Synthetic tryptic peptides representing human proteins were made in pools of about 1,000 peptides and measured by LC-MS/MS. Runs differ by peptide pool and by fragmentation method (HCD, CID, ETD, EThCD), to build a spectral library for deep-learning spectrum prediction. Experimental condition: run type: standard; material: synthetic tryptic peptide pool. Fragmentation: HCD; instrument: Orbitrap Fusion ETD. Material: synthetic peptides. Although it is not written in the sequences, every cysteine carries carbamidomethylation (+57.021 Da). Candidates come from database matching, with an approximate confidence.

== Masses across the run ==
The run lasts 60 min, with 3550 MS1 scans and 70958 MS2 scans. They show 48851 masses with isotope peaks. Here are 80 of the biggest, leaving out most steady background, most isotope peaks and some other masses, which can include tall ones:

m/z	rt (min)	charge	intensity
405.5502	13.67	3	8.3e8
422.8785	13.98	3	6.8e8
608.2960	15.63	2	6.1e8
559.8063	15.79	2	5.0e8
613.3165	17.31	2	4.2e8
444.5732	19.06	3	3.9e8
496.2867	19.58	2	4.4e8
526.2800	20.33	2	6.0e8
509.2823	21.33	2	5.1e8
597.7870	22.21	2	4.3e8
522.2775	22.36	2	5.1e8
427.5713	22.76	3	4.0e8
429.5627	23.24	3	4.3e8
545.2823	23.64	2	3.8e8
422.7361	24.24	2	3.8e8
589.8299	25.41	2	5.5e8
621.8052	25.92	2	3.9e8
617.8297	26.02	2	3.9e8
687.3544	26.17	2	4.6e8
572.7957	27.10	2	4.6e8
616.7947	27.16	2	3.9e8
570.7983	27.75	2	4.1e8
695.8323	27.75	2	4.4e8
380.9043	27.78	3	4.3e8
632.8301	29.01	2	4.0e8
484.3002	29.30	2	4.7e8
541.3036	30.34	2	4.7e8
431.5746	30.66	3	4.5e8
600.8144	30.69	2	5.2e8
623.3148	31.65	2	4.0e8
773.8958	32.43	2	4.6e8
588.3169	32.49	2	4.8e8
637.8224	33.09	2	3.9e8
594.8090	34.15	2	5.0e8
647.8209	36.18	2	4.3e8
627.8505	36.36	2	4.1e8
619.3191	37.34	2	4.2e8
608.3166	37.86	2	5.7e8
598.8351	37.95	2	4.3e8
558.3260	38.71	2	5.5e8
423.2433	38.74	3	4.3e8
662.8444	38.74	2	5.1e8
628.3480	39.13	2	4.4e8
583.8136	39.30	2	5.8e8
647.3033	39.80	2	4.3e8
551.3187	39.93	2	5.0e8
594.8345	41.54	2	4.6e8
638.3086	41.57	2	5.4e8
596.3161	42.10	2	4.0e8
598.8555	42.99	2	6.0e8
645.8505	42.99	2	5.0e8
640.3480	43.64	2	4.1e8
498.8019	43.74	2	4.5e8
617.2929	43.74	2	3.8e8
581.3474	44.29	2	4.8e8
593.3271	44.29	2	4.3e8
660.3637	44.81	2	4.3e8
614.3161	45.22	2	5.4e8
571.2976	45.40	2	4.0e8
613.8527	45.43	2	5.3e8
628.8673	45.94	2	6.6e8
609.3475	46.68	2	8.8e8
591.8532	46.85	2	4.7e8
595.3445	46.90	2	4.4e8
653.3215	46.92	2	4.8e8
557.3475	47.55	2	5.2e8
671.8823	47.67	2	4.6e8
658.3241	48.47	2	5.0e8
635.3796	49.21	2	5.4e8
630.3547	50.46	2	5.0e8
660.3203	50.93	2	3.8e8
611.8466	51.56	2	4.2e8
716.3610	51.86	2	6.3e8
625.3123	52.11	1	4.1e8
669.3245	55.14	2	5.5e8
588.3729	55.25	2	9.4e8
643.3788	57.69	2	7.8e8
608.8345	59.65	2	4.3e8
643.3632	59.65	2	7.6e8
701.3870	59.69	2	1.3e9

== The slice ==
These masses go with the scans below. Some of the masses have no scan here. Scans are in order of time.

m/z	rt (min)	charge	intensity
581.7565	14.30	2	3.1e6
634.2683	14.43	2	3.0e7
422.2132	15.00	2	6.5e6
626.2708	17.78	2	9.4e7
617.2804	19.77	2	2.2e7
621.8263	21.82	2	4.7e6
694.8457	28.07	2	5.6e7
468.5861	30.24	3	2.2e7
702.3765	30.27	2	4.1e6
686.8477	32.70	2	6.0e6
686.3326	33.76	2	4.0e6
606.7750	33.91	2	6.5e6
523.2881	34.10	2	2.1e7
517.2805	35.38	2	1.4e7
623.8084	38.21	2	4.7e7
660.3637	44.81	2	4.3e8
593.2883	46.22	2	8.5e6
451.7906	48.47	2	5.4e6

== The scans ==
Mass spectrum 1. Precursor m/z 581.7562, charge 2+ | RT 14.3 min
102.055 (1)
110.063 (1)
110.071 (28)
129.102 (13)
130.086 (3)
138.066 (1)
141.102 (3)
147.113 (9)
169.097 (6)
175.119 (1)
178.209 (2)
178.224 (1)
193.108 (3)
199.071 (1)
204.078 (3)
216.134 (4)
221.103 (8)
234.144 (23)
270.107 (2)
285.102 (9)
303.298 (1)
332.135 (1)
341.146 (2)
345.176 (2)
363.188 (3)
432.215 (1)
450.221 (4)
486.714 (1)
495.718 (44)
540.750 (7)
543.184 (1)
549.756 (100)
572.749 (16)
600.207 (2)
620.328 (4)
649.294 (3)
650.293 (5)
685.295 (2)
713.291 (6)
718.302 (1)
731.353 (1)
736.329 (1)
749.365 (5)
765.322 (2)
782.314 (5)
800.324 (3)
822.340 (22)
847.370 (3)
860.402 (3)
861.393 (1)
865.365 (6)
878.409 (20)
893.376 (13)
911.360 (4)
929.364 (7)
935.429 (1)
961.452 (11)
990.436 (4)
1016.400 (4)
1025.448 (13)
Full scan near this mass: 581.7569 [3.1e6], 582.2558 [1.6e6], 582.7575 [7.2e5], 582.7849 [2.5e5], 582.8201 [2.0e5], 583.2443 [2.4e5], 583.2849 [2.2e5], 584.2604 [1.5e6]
Best match: HM[Oxidation]EEGLSESK
Posterior probability: 99%
Fragment matches:
147.11  y1
234.14  y2
363.19  y3
450.22  y4
620.33  y6
749.37  y7
878.41  y8
1025.45  y9
285.10  b2
543.18  b4
600.21  b5
713.29  b6
800.32  b7
929.36  b8
1016.40  b9
129.10  y1-H2O
130.09  y1-NH3
216.13  y2-H2O
345.18  y3-H2O
432.22  y4-H2O
731.35  y7-H2O
860.40  y8-H2O
961.45  y9-CH4SO
221.10  b2-CH4SO
649.29  b6-CH4SO
736.33  b7-CH4SO
782.31  b7-H2O
865.37  b8-CH4SO
911.36  b8-H2O
685.30  a6
549.76  parent-CH4SO++
572.75  parent-H2O++
102.06  Imm-E
110.07  Imm-H
861.39  y8-H2O M+1

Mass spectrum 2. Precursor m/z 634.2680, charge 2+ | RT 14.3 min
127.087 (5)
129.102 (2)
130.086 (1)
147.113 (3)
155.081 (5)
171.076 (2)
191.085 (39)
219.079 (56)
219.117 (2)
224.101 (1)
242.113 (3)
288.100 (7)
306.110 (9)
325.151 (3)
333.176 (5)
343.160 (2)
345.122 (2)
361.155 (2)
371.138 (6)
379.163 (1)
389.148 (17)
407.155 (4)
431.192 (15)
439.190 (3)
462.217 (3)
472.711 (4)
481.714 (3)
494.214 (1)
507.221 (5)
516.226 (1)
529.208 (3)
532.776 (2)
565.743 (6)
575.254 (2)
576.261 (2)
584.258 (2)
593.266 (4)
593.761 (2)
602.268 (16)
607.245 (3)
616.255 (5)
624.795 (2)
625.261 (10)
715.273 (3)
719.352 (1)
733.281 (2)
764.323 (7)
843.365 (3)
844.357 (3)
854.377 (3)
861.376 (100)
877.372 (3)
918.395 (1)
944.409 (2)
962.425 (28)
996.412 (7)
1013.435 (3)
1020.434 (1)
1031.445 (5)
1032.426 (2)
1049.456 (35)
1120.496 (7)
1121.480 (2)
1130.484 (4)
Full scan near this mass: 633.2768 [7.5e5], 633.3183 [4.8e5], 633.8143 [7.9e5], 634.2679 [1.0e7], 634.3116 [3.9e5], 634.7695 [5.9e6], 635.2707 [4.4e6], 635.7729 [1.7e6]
Best match: M[Oxidation]ASTPMGNEGEK
Posterior probability: 99%
Fragment matches:
147.11  y1
333.18  y3
462.22  y4
576.26  y5
764.32  y7
861.38  y8
431.19  y8++
962.43  y9
481.71  y9++
1049.46  y10
1120.50  y11
219.08  b2
306.11  b3
407.16  b4
129.10  y1-H2O
130.09  y1-NH3
616.26  y6-NH3
843.37  y8-H2O
944.41  y9-H2O
472.71  y9-H2O++
1031.45  y10-H2O
1032.43  y10-NH3
516.23  y10-H2O++
155.08  b2-CH4SO
242.11  b3-CH4SO
288.10  b3-H2O
343.16  b4-CH4SO
389.15  b4-H2O
191.09  a2
379.16  a4
602.27  parent-CH4SO++
625.26  parent-H2O++
529.21  int PMGNE
844.36  y8-H2O M+1

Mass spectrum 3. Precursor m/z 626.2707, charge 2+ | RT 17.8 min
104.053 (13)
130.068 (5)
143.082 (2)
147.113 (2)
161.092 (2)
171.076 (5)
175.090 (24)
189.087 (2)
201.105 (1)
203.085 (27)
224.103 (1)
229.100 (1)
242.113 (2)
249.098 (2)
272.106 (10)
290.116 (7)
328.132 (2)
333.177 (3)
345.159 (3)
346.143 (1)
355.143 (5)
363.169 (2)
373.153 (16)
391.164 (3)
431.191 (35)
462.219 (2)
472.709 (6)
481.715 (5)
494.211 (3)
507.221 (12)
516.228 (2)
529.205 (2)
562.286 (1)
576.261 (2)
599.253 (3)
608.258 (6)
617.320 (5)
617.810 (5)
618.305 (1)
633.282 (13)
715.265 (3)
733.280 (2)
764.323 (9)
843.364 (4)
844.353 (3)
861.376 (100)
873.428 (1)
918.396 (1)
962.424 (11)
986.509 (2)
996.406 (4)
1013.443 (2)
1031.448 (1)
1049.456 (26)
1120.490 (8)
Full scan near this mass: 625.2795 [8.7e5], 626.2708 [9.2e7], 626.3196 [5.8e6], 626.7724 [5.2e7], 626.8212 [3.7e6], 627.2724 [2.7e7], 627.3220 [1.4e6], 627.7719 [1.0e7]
Against scan 2, this peptide measures about 15.99 Da lighter. Shared peaks include scan 2's y5, y7, y8, y8++, y9, y9++, y10 and y11. Shifted by that mass: that scan's b2 to 203.09, b3 to 290.12, b4 to 391.16.
Best match: MASTPMGNEGEK
Posterior probability: 99%
Fragment matches:
147.11  y1
333.18  y3
462.22  y4
576.26  y5
633.28  y6
764.32  y7
861.38  y8
431.19  y8++
962.42  y9
481.72  y9++
1049.46  y10
1120.49  y11
203.09  b2
290.12  b3
391.16  b4
843.36  y8-H2O
844.35  y8-NH3
472.71  y9-H2O++
1031.45  y10-H2O
516.23  y10-H2O++
272.11  b3-H2O
373.15  b4-H2O
175.09  a2
363.17  a4
161.09  int ST-CO
171.08  int ST-H2O
189.09  int ST
201.11  int PM-CO
229.10  int PM
529.21  int PMGNE
104.05  Imm-M

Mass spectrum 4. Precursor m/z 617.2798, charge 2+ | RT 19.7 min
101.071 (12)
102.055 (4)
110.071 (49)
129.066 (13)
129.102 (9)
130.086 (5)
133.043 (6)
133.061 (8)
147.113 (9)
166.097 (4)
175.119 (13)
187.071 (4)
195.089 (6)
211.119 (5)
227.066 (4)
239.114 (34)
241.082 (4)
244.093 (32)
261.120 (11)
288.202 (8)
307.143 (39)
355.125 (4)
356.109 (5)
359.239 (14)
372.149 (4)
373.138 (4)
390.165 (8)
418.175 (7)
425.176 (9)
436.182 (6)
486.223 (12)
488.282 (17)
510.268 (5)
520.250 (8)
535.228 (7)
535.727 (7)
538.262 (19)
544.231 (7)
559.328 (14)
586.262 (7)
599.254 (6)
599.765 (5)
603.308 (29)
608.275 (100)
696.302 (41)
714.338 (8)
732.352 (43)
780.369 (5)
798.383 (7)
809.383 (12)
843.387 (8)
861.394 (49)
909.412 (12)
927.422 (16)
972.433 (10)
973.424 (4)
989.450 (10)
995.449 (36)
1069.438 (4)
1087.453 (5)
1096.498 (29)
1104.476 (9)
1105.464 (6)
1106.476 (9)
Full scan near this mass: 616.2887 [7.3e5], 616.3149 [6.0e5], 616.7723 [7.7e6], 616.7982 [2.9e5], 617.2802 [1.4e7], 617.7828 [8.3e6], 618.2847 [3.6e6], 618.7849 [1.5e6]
Best match: HTGEIPYECK
Posterior probability: 50%
Not ruled out: HTGELPYECK (50%)
Fragment matches under the best match:
147.11  y1
307.14  y2
436.18  y3
599.25  y4
696.30  y5
809.38  y6
995.45  y8
1096.50  y9
239.11  b2
425.18  b4
538.26  b5
798.38  b7
927.42  b8
1087.45  b9
544.23  b9++
129.10  y1-H2O
130.09  y1-NH3
418.18  y3-H2O
520.25  b5-H2O
780.37  b7-H2O
909.41  b8-H2O
1069.44  b9-H2O
535.23  b9-H2O++
211.12  a2
510.27  a5
608.28  parent-H2O++
187.07  int GE
261.12  int PY
372.15  int PYE-H2O
390.17  int PYE
102.06  Imm-E
110.07  Imm-H
133.04  Imm-C(cam)
535.73  b9-H2O++ M+1

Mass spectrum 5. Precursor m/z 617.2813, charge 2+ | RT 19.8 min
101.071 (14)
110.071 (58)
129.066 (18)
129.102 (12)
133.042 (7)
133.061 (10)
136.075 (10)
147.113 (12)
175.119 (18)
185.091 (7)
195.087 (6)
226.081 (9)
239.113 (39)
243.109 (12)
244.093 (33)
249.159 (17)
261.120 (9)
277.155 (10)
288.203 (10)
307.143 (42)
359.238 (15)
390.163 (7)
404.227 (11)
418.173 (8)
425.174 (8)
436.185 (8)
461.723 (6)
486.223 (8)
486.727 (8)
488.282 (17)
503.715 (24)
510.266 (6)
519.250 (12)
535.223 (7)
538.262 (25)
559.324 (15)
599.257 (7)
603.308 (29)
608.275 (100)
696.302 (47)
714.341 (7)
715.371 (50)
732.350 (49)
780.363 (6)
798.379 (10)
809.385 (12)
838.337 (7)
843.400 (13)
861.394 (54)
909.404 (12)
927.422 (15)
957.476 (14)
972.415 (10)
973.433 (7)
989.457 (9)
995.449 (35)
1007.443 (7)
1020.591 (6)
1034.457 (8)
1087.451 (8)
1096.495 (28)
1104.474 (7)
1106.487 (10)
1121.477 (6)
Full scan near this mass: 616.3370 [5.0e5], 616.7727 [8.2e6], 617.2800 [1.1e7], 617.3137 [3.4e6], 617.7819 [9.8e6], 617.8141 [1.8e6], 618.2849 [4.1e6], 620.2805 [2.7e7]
Best match: HTGEIPYECK
Posterior probability: 50%
Not ruled out: HTGELPYECK (50%)
Fragment matches under the best match:
147.11  y1
307.14  y2
436.19  y3
696.30  y5
809.39  y6
995.45  y8
1096.50  y9
239.11  b2
425.17  b4
538.26  b5
798.38  b7
927.42  b8
1087.45  b9
129.10  y1-H2O
418.17  y3-H2O
780.36  b7-H2O
909.40  b8-H2O
535.22  b9-H2O++
510.27  a5
608.28  parent-H2O++
261.12  int PY
390.16  int PYE
110.07  Imm-H
133.04  Imm-C(cam)
136.08  Imm-Y

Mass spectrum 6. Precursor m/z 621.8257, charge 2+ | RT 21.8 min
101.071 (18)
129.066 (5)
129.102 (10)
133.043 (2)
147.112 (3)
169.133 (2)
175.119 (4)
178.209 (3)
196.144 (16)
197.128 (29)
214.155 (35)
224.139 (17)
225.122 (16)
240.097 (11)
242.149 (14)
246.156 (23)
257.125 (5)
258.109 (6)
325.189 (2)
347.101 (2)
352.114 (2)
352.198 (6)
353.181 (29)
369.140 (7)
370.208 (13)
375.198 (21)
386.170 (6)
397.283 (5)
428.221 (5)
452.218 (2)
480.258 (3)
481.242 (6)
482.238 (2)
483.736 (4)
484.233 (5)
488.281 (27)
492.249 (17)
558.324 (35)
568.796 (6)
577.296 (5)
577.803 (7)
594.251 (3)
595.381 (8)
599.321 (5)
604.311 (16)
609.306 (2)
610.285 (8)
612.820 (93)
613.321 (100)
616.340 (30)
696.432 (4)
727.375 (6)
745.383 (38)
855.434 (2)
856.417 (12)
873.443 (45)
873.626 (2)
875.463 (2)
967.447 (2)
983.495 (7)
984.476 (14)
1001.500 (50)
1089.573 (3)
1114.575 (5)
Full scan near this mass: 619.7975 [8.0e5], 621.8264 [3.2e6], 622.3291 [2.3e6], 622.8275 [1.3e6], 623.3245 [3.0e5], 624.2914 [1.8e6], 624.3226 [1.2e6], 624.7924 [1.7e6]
Best match: QLQQEQLERA
Posterior probability: 99%
Fragment matches:
246.16  y2
375.20  y3
488.28  y4
616.34  y5
745.38  y6
873.44  y7
1001.50  y8
1114.58  y9
242.15  b2
370.21  b3
577.30  b9++
727.38  y6-H2O
855.43  y7-H2O
856.42  y7-NH3
428.22  y7-H2O++
983.50  y8-H2O
984.48  y8-NH3
492.25  y8-H2O++
224.14  b2-H2O
225.12  b2-NH3
352.20  b3-H2O
353.18  b3-NH3
480.26  b4-H2O
481.24  b4-NH3
610.29  b5-NH3
101.07  a1
214.16  a2
612.82  parent-H2O++
240.10  int QE-H2O
257.13  int QQ
258.11  int QE
386.17  int QQE
482.24  b4-NH3 M+1
577.80  b9++ M+1
613.32  parent-H2O++ M+1

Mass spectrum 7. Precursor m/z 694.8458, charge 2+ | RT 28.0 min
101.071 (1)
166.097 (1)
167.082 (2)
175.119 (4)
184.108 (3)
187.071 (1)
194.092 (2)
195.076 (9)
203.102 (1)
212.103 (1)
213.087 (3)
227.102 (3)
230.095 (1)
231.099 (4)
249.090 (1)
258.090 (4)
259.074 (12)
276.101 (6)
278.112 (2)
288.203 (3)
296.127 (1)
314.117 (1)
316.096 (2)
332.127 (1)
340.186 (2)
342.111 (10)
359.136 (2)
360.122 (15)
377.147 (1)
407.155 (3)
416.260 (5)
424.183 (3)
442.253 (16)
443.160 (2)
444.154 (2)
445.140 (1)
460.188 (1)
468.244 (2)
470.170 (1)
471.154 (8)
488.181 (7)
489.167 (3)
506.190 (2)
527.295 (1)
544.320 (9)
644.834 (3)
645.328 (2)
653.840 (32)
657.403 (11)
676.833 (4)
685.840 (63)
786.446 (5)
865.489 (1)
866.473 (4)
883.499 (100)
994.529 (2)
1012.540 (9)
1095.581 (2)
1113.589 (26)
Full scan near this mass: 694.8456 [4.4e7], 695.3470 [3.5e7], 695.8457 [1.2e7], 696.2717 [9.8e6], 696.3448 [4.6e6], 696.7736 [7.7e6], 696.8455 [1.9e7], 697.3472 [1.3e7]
Best match: QM[Oxidation]TEPELQQLR
Posterior probability: 99%
Fragment matches:
175.12  y1
288.20  y2
416.26  y3
544.32  y4
657.40  y5
786.45  y6
883.50  y7
442.25  y7++
1012.54  y8
1113.59  y9
276.10  b2
377.15  b3
506.19  b4
527.30  y4-NH3
865.49  y7-H2O
866.47  y7-NH3
994.53  y8-H2O
1095.58  y9-H2O
212.10  b2-CH4SO
258.09  b2-H2O
259.07  b2-NH3
359.14  b3-H2O
360.12  b3-NH3
488.18  b4-H2O
489.17  b4-NH3
101.07  a1
685.84  parent-H2O++
203.10  int TE-CO
213.09  int TE-H2O
227.10  int EP
231.10  int TE
249.09  int M[Oxidation]T
340.19  int PEL
468.24  int PELQ

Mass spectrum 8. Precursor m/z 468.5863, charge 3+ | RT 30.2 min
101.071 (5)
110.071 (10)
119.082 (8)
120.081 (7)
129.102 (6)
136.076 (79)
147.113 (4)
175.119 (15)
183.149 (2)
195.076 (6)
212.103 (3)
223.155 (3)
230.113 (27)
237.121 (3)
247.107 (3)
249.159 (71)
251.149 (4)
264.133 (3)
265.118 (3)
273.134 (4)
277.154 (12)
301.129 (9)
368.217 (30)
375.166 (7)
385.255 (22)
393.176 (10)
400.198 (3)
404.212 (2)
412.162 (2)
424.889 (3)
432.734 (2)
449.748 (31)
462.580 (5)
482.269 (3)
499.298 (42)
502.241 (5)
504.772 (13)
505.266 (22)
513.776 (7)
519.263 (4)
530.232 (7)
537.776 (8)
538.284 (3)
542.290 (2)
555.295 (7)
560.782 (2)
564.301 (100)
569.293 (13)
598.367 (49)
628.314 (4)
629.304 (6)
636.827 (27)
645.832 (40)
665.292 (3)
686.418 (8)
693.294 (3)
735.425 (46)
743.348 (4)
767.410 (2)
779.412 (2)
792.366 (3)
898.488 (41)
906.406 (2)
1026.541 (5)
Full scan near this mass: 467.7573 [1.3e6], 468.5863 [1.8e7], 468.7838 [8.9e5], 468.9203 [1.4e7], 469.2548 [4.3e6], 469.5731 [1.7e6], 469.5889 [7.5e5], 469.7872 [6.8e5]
Best match: LYTQYHVNPLR
Posterior probability: 99%
Fragment matches:
175.12  y1
385.26  y3
499.30  y4
598.37  y5
735.43  y6
368.22  y6++
898.49  y7
449.75  y7++
1026.54  y8
513.78  y8++
564.30  y9++
645.83  y10++
277.15  b2
482.27  y4-NH3
505.27  y8-NH3++
555.30  y9-H2O++
636.83  y10-H2O++
249.16  a2
462.58  parent-H2O+++
212.10  int NP
230.11  int TQ
237.12  int YT-CO
247.11  int YT-H2O
265.12  int YT
273.13  int YH-CO
301.13  int YH
375.17  int YTQ-H2O
393.18  int YTQ
400.20  int YHV
530.23  int TQYH
101.07  Imm-Q
110.07  Imm-H
136.08  Imm-Y

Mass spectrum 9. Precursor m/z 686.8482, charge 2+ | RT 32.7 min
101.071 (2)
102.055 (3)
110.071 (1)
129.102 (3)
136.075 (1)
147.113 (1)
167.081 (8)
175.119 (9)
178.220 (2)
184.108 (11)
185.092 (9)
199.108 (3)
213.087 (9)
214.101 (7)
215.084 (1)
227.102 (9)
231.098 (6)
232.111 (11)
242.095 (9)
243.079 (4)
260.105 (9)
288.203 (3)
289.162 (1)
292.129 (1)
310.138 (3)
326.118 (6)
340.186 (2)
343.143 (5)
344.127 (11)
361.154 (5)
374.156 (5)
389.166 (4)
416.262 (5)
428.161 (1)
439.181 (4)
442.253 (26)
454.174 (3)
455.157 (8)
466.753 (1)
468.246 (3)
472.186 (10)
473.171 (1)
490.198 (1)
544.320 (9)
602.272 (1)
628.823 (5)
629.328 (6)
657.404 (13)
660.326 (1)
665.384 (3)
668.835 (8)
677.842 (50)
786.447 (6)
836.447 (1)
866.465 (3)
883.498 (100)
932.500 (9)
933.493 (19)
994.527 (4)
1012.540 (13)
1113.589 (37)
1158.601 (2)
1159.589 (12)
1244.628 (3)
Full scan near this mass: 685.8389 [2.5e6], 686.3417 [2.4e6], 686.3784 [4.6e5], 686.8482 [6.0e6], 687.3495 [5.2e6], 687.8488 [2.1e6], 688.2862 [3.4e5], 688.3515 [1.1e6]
Relative to scan 7, this peptide measures about 16.00 Da lighter. Shared peaks include that scan's y3, y4, y5, y6, y7, y7++, y8 and y9. Moved by the same mass: scan 7's b2 to 260.11, b3 to 361.15, b4 to 490.20.
Best match: QMTEPELQQLR
Posterior probability: 99%
Fragment matches:
175.12  y1
288.20  y2
416.26  y3
544.32  y4
657.40  y5
786.45  y6
883.50  y7
442.25  y7++
1012.54  y8
1113.59  y9
1244.63  y10
260.11  b2
361.15  b3
490.20  b4
866.47  y7-NH3
994.53  y8-H2O
242.10  b2-H2O
243.08  b2-NH3
343.14  b3-H2O
344.13  b3-NH3
472.19  b4-H2O
473.17  b4-NH3
101.07  a1
232.11  a2
677.84  parent-H2O++
199.11  int EP-CO
213.09  int TE-H2O
227.10  int EP
231.10  int TE
340.19  int PEL
468.25  int PELQ
102.06  Imm-E

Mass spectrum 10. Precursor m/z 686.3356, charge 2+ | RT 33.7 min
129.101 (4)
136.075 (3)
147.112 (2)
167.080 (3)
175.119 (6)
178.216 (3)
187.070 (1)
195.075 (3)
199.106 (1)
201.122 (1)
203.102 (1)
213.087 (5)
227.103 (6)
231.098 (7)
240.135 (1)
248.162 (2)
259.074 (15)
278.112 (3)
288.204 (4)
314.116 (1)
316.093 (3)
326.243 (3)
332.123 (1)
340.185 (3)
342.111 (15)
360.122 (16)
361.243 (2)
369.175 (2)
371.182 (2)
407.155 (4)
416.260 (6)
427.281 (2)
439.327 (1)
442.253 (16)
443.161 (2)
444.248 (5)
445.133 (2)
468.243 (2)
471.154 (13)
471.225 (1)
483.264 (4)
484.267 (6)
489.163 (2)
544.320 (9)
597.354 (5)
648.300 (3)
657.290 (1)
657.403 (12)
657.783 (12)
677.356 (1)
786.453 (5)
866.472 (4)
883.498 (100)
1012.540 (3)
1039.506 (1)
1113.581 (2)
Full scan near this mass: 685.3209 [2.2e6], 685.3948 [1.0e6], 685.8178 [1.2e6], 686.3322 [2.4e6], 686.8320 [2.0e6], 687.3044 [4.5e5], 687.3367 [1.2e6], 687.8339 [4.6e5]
Relative to scan 7, the neutral mass is about 17.02 Da lighter. Recurring here: that scan's y3, y4, y5, y6, y7, y7++, y8 and y9. Moved by the same mass: scan 7's b2 to 259.07, b3 to 360.12, b4 to 489.16.
Best match: [Gln->pyro-Glu]-QM[Oxidation]TEPELQQLR
Posterior probability: 99%
Fragment matches:
175.12  y1
288.20  y2
416.26  y3
544.32  y4
657.40  y5
786.45  y6
883.50  y7
442.25  y7++
1012.54  y8
1113.58  y9
259.07  b2
360.12  b3
489.16  b4
866.47  y7-NH3
195.08  b2-CH4SO
342.11  b3-H2O
471.15  b4-H2O
332.12  a3
199.11  int EP-CO
203.10  int TE-CO
213.09  int TE-H2O
227.10  int EP
231.10  int TE
340.19  int PEL
468.24  int PELQ

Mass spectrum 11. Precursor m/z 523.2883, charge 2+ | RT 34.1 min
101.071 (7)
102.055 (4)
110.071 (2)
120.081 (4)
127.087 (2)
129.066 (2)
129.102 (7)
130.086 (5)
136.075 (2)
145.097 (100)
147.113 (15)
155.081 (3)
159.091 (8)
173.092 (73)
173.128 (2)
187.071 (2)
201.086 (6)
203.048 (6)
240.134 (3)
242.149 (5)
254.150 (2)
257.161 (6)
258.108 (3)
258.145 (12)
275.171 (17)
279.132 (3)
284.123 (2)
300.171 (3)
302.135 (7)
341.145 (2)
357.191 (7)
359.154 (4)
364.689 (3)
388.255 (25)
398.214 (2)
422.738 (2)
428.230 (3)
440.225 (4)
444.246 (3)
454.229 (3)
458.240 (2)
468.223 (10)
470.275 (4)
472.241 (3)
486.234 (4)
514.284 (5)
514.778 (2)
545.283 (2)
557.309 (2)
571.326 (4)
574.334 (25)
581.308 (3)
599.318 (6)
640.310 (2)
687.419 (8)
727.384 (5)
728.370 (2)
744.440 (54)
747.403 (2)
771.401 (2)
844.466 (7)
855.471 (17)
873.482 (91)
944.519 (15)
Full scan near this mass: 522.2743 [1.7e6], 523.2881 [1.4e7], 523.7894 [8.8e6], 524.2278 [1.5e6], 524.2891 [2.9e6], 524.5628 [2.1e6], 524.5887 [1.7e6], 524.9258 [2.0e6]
Best match: TAEGLWLQK
Posterior probability: 99%
Fragment matches:
147.11  y1
275.17  y2
388.26  y3
574.33  y4
687.42  y5
744.44  y6
873.48  y7
944.52  y8
173.09  b2
302.14  b3
359.15  b4
472.24  b5
771.40  b7
129.10  y1-H2O
130.09  y1-NH3
257.16  y2-H2O
258.15  y2-NH3
557.31  y4-NH3
855.47  y7-H2O
155.08  b2-H2O
284.12  b3-H2O
341.15  b4-H2O
454.23  b5-H2O
640.31  b6-H2O
145.10  a2
444.25  a5
514.28  parent-H2O++
514.78  parent-NH3++
187.07  int EG
201.09  int AE
242.15  int LQ
258.11  int AEG
300.17  int LW
357.19  int GLW
428.23  int WLQ
470.28  int GLWL
486.23  int EGLW
101.07  Imm-Q
102.06  Imm-E
159.09  Imm-W

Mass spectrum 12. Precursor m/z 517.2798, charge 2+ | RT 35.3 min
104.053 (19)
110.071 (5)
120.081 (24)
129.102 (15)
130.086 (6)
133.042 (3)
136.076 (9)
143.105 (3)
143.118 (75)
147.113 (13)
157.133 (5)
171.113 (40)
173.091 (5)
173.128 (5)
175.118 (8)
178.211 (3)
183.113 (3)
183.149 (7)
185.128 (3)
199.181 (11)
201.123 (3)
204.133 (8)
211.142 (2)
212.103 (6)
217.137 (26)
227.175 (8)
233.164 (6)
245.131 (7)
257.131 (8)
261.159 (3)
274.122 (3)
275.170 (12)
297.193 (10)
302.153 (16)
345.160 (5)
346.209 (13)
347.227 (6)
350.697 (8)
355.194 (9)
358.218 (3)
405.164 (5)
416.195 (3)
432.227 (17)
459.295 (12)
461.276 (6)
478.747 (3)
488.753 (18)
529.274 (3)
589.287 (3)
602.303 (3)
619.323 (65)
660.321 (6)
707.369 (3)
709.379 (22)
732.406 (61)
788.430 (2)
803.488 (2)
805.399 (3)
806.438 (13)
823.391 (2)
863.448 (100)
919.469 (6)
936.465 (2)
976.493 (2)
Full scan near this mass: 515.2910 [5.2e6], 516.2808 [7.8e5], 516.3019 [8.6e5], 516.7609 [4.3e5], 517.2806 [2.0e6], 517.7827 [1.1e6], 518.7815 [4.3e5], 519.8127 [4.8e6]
Best match: AVMLCLAAGK
Posterior probability: 99%
Fragment matches:
147.11  y1
204.13  y2
275.17  y3
346.21  y4
459.30  y5
619.32  y6
732.41  y7
863.45  y8
432.23  y8++
171.11  b2
302.15  b3
129.10  y1-H2O
130.09  y1-NH3
143.12  a2
157.13  int LA-CO
185.13  int LA
217.14  int ML-CO
245.13  int ML
274.12  int LC
345.16  int CLA
405.16  int MLC
416.20  int CLAA
104.05  Imm-M
133.04  Imm-C(cam)

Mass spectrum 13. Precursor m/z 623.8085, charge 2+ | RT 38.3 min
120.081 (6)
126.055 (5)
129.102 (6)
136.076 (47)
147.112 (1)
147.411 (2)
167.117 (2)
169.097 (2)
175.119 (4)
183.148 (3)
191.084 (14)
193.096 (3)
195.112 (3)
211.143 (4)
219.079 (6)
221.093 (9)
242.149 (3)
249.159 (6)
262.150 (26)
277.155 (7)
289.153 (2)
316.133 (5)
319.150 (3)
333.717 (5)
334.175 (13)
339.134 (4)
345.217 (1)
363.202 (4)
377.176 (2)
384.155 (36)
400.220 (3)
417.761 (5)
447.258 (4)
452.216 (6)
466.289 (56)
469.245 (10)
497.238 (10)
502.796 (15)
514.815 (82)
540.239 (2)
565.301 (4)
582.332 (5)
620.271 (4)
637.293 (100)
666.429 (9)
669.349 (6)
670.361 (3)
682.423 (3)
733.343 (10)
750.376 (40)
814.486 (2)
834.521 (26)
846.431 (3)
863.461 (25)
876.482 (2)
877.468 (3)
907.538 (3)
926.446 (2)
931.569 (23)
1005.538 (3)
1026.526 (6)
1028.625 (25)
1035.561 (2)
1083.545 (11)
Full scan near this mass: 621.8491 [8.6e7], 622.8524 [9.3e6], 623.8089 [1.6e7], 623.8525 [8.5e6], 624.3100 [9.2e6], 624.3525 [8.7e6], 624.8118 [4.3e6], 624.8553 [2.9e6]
Best match: YGYLLPYDSR
Posterior probability: 99%
Fragment matches:
175.12  y1
262.15  y2
377.18  y3
540.24  y4
637.29  y5
319.15  y5++
750.38  y6
863.46  y7
1026.53  y8
1083.55  y9
221.09  b2
384.16  b3
497.24  b4
620.27  y5-NH3
733.34  y6-NH3
846.43  y7-NH3
193.10  a2
469.25  a4
183.15  int LP-CO
211.14  int LP
249.16  int YL-CO
277.16  int YL
334.18  int GYL
447.26  int GYLL
136.08  Imm-Y

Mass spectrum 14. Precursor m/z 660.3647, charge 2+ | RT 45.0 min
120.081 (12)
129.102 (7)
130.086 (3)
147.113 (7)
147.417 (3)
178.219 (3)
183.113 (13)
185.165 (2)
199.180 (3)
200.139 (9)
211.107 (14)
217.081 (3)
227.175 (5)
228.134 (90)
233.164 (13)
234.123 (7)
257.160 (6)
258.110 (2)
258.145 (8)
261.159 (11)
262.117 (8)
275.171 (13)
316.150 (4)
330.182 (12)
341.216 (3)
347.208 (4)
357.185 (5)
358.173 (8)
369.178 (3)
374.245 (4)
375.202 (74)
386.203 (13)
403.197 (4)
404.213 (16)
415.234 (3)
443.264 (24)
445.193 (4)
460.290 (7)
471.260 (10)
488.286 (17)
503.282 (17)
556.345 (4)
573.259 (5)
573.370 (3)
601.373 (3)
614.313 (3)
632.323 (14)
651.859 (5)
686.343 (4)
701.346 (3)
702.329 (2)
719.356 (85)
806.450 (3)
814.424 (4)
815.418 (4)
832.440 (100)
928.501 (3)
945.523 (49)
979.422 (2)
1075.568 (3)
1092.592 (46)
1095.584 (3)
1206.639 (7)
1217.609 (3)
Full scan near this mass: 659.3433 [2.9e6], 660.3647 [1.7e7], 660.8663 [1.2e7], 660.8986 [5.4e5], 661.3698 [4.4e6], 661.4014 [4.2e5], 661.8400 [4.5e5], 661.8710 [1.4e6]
Best match: LNFLLSEVEQK
Posterior probability: 99%
Fragment matches:
147.11  y1
275.17  y2
404.21  y3
503.28  y4
632.32  y5
719.36  y6
832.44  y7
945.52  y8
1092.59  y9
1206.64  y10
228.13  b2
375.20  b3
488.29  b4
601.37  b5
129.10  y1-H2O
130.09  y1-NH3
257.16  y2-H2O
258.15  y2-NH3
386.20  y3-H2O
614.31  y5-H2O
701.35  y6-H2O
702.33  y6-NH3
814.42  y7-H2O
815.42  y7-NH3
928.50  y8-NH3
1075.57  y9-NH3
211.11  b2-NH3
358.17  b3-NH3
471.26  b4-NH3
200.14  a2
347.21  a3
460.29  a4
573.37  a5
199.18  int LL-CO
217.08  int SE
227.18  int LL
233.16  int FL-CO
234.12  int NF-CO
258.11  int EQ
261.16  int FL
262.12  int NF
316.15  int SEV
374.25  int FLL
445.19  int SEVE
120.08  Imm-F

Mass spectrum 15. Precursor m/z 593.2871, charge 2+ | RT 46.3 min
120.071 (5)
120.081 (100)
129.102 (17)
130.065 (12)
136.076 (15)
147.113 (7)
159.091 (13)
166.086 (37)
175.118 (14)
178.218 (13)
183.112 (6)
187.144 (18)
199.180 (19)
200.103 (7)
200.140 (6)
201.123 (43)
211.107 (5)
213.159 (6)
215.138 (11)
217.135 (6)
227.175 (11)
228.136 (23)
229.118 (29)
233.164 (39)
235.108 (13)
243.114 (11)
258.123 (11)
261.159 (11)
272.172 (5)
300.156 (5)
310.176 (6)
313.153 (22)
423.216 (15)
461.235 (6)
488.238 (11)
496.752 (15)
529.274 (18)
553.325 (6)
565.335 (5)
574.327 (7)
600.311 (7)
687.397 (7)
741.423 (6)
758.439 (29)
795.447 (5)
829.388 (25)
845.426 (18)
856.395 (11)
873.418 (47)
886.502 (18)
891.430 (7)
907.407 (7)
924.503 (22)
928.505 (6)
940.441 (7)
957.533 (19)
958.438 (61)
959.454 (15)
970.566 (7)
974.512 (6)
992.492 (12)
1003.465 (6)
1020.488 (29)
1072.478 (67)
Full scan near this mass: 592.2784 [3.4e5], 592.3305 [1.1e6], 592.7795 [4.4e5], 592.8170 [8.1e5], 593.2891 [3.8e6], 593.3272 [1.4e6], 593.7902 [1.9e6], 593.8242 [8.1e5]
Best match: INESRSWFF
Posterior probability: 99%
Fragment matches:
166.09  y1
313.15  y2
829.39  y6
958.44  y7
1072.48  y8
228.14  b2
600.31  b5
873.42  b7
1020.49  b8
940.44  y7-H2O
211.11  b2-NH3
856.40  b7-NH3
1003.47  b8-NH3
200.14  a2
845.43  a7
992.49  a8
120.08  Imm-F
159.09  Imm-W
959.45  y7 M+1

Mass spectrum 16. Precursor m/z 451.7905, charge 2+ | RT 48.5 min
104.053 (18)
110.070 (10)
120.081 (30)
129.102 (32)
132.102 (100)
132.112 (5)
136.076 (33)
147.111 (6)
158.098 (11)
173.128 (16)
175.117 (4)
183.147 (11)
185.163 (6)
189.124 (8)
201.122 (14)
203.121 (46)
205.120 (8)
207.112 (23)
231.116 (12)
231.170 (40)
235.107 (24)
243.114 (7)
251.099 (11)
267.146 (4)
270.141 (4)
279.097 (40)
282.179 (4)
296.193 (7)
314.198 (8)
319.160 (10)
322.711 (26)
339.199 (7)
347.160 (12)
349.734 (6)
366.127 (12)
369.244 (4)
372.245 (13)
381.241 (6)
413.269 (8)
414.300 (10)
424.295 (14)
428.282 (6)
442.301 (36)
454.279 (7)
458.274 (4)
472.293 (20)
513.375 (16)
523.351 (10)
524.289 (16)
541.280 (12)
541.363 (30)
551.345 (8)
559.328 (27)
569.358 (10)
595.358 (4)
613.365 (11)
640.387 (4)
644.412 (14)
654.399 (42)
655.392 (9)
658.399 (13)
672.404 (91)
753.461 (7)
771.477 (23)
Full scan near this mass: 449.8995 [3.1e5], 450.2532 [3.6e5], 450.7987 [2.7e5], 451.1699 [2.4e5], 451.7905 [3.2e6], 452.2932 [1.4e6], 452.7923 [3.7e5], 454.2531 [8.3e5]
Best match: MVKLSIVL
Posterior probability: 99%
Fragment matches:
132.10  y1
231.17  y2
231.12  b2
472.29  b4
559.33  b5
672.40  b6
771.48  b7
413.27  y4-H2O
454.28  b4-H2O
654.40  b6-H2O
753.46  b7-H2O
203.12  a2
644.41  a6
173.13  int LS-CO
201.12  int LS
428.28  int VKLS
442.30  int KLSI
104.05  Imm-M
655.39  b6-H2O M+1

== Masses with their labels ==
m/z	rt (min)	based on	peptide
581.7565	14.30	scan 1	HM[Oxidation]EEGLSESK
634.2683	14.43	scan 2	M[Oxidation]ASTPMGNEGEK
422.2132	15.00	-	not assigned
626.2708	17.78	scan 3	MASTPMGNEGEK
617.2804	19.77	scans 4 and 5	HTGEIPYECK (I or L uncertain)
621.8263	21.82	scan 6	QLQQEQLERA
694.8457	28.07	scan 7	QM[Oxidation]TEPELQQLR
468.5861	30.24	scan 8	LYTQYHVNPLR
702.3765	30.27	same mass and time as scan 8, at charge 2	LYTQYHVNPLR
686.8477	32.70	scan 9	QMTEPELQQLR
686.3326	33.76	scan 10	[Gln->pyro-Glu]-QM[Oxidation]TEPELQQLR
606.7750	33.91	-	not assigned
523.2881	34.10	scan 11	TAEGLWLQK
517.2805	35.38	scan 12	AVMLCLAAGK
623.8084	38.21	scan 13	YGYLLPYDSR
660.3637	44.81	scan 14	LNFLLSEVEQK
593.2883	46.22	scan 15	INESRSWFF
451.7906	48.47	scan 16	MVKLSIVL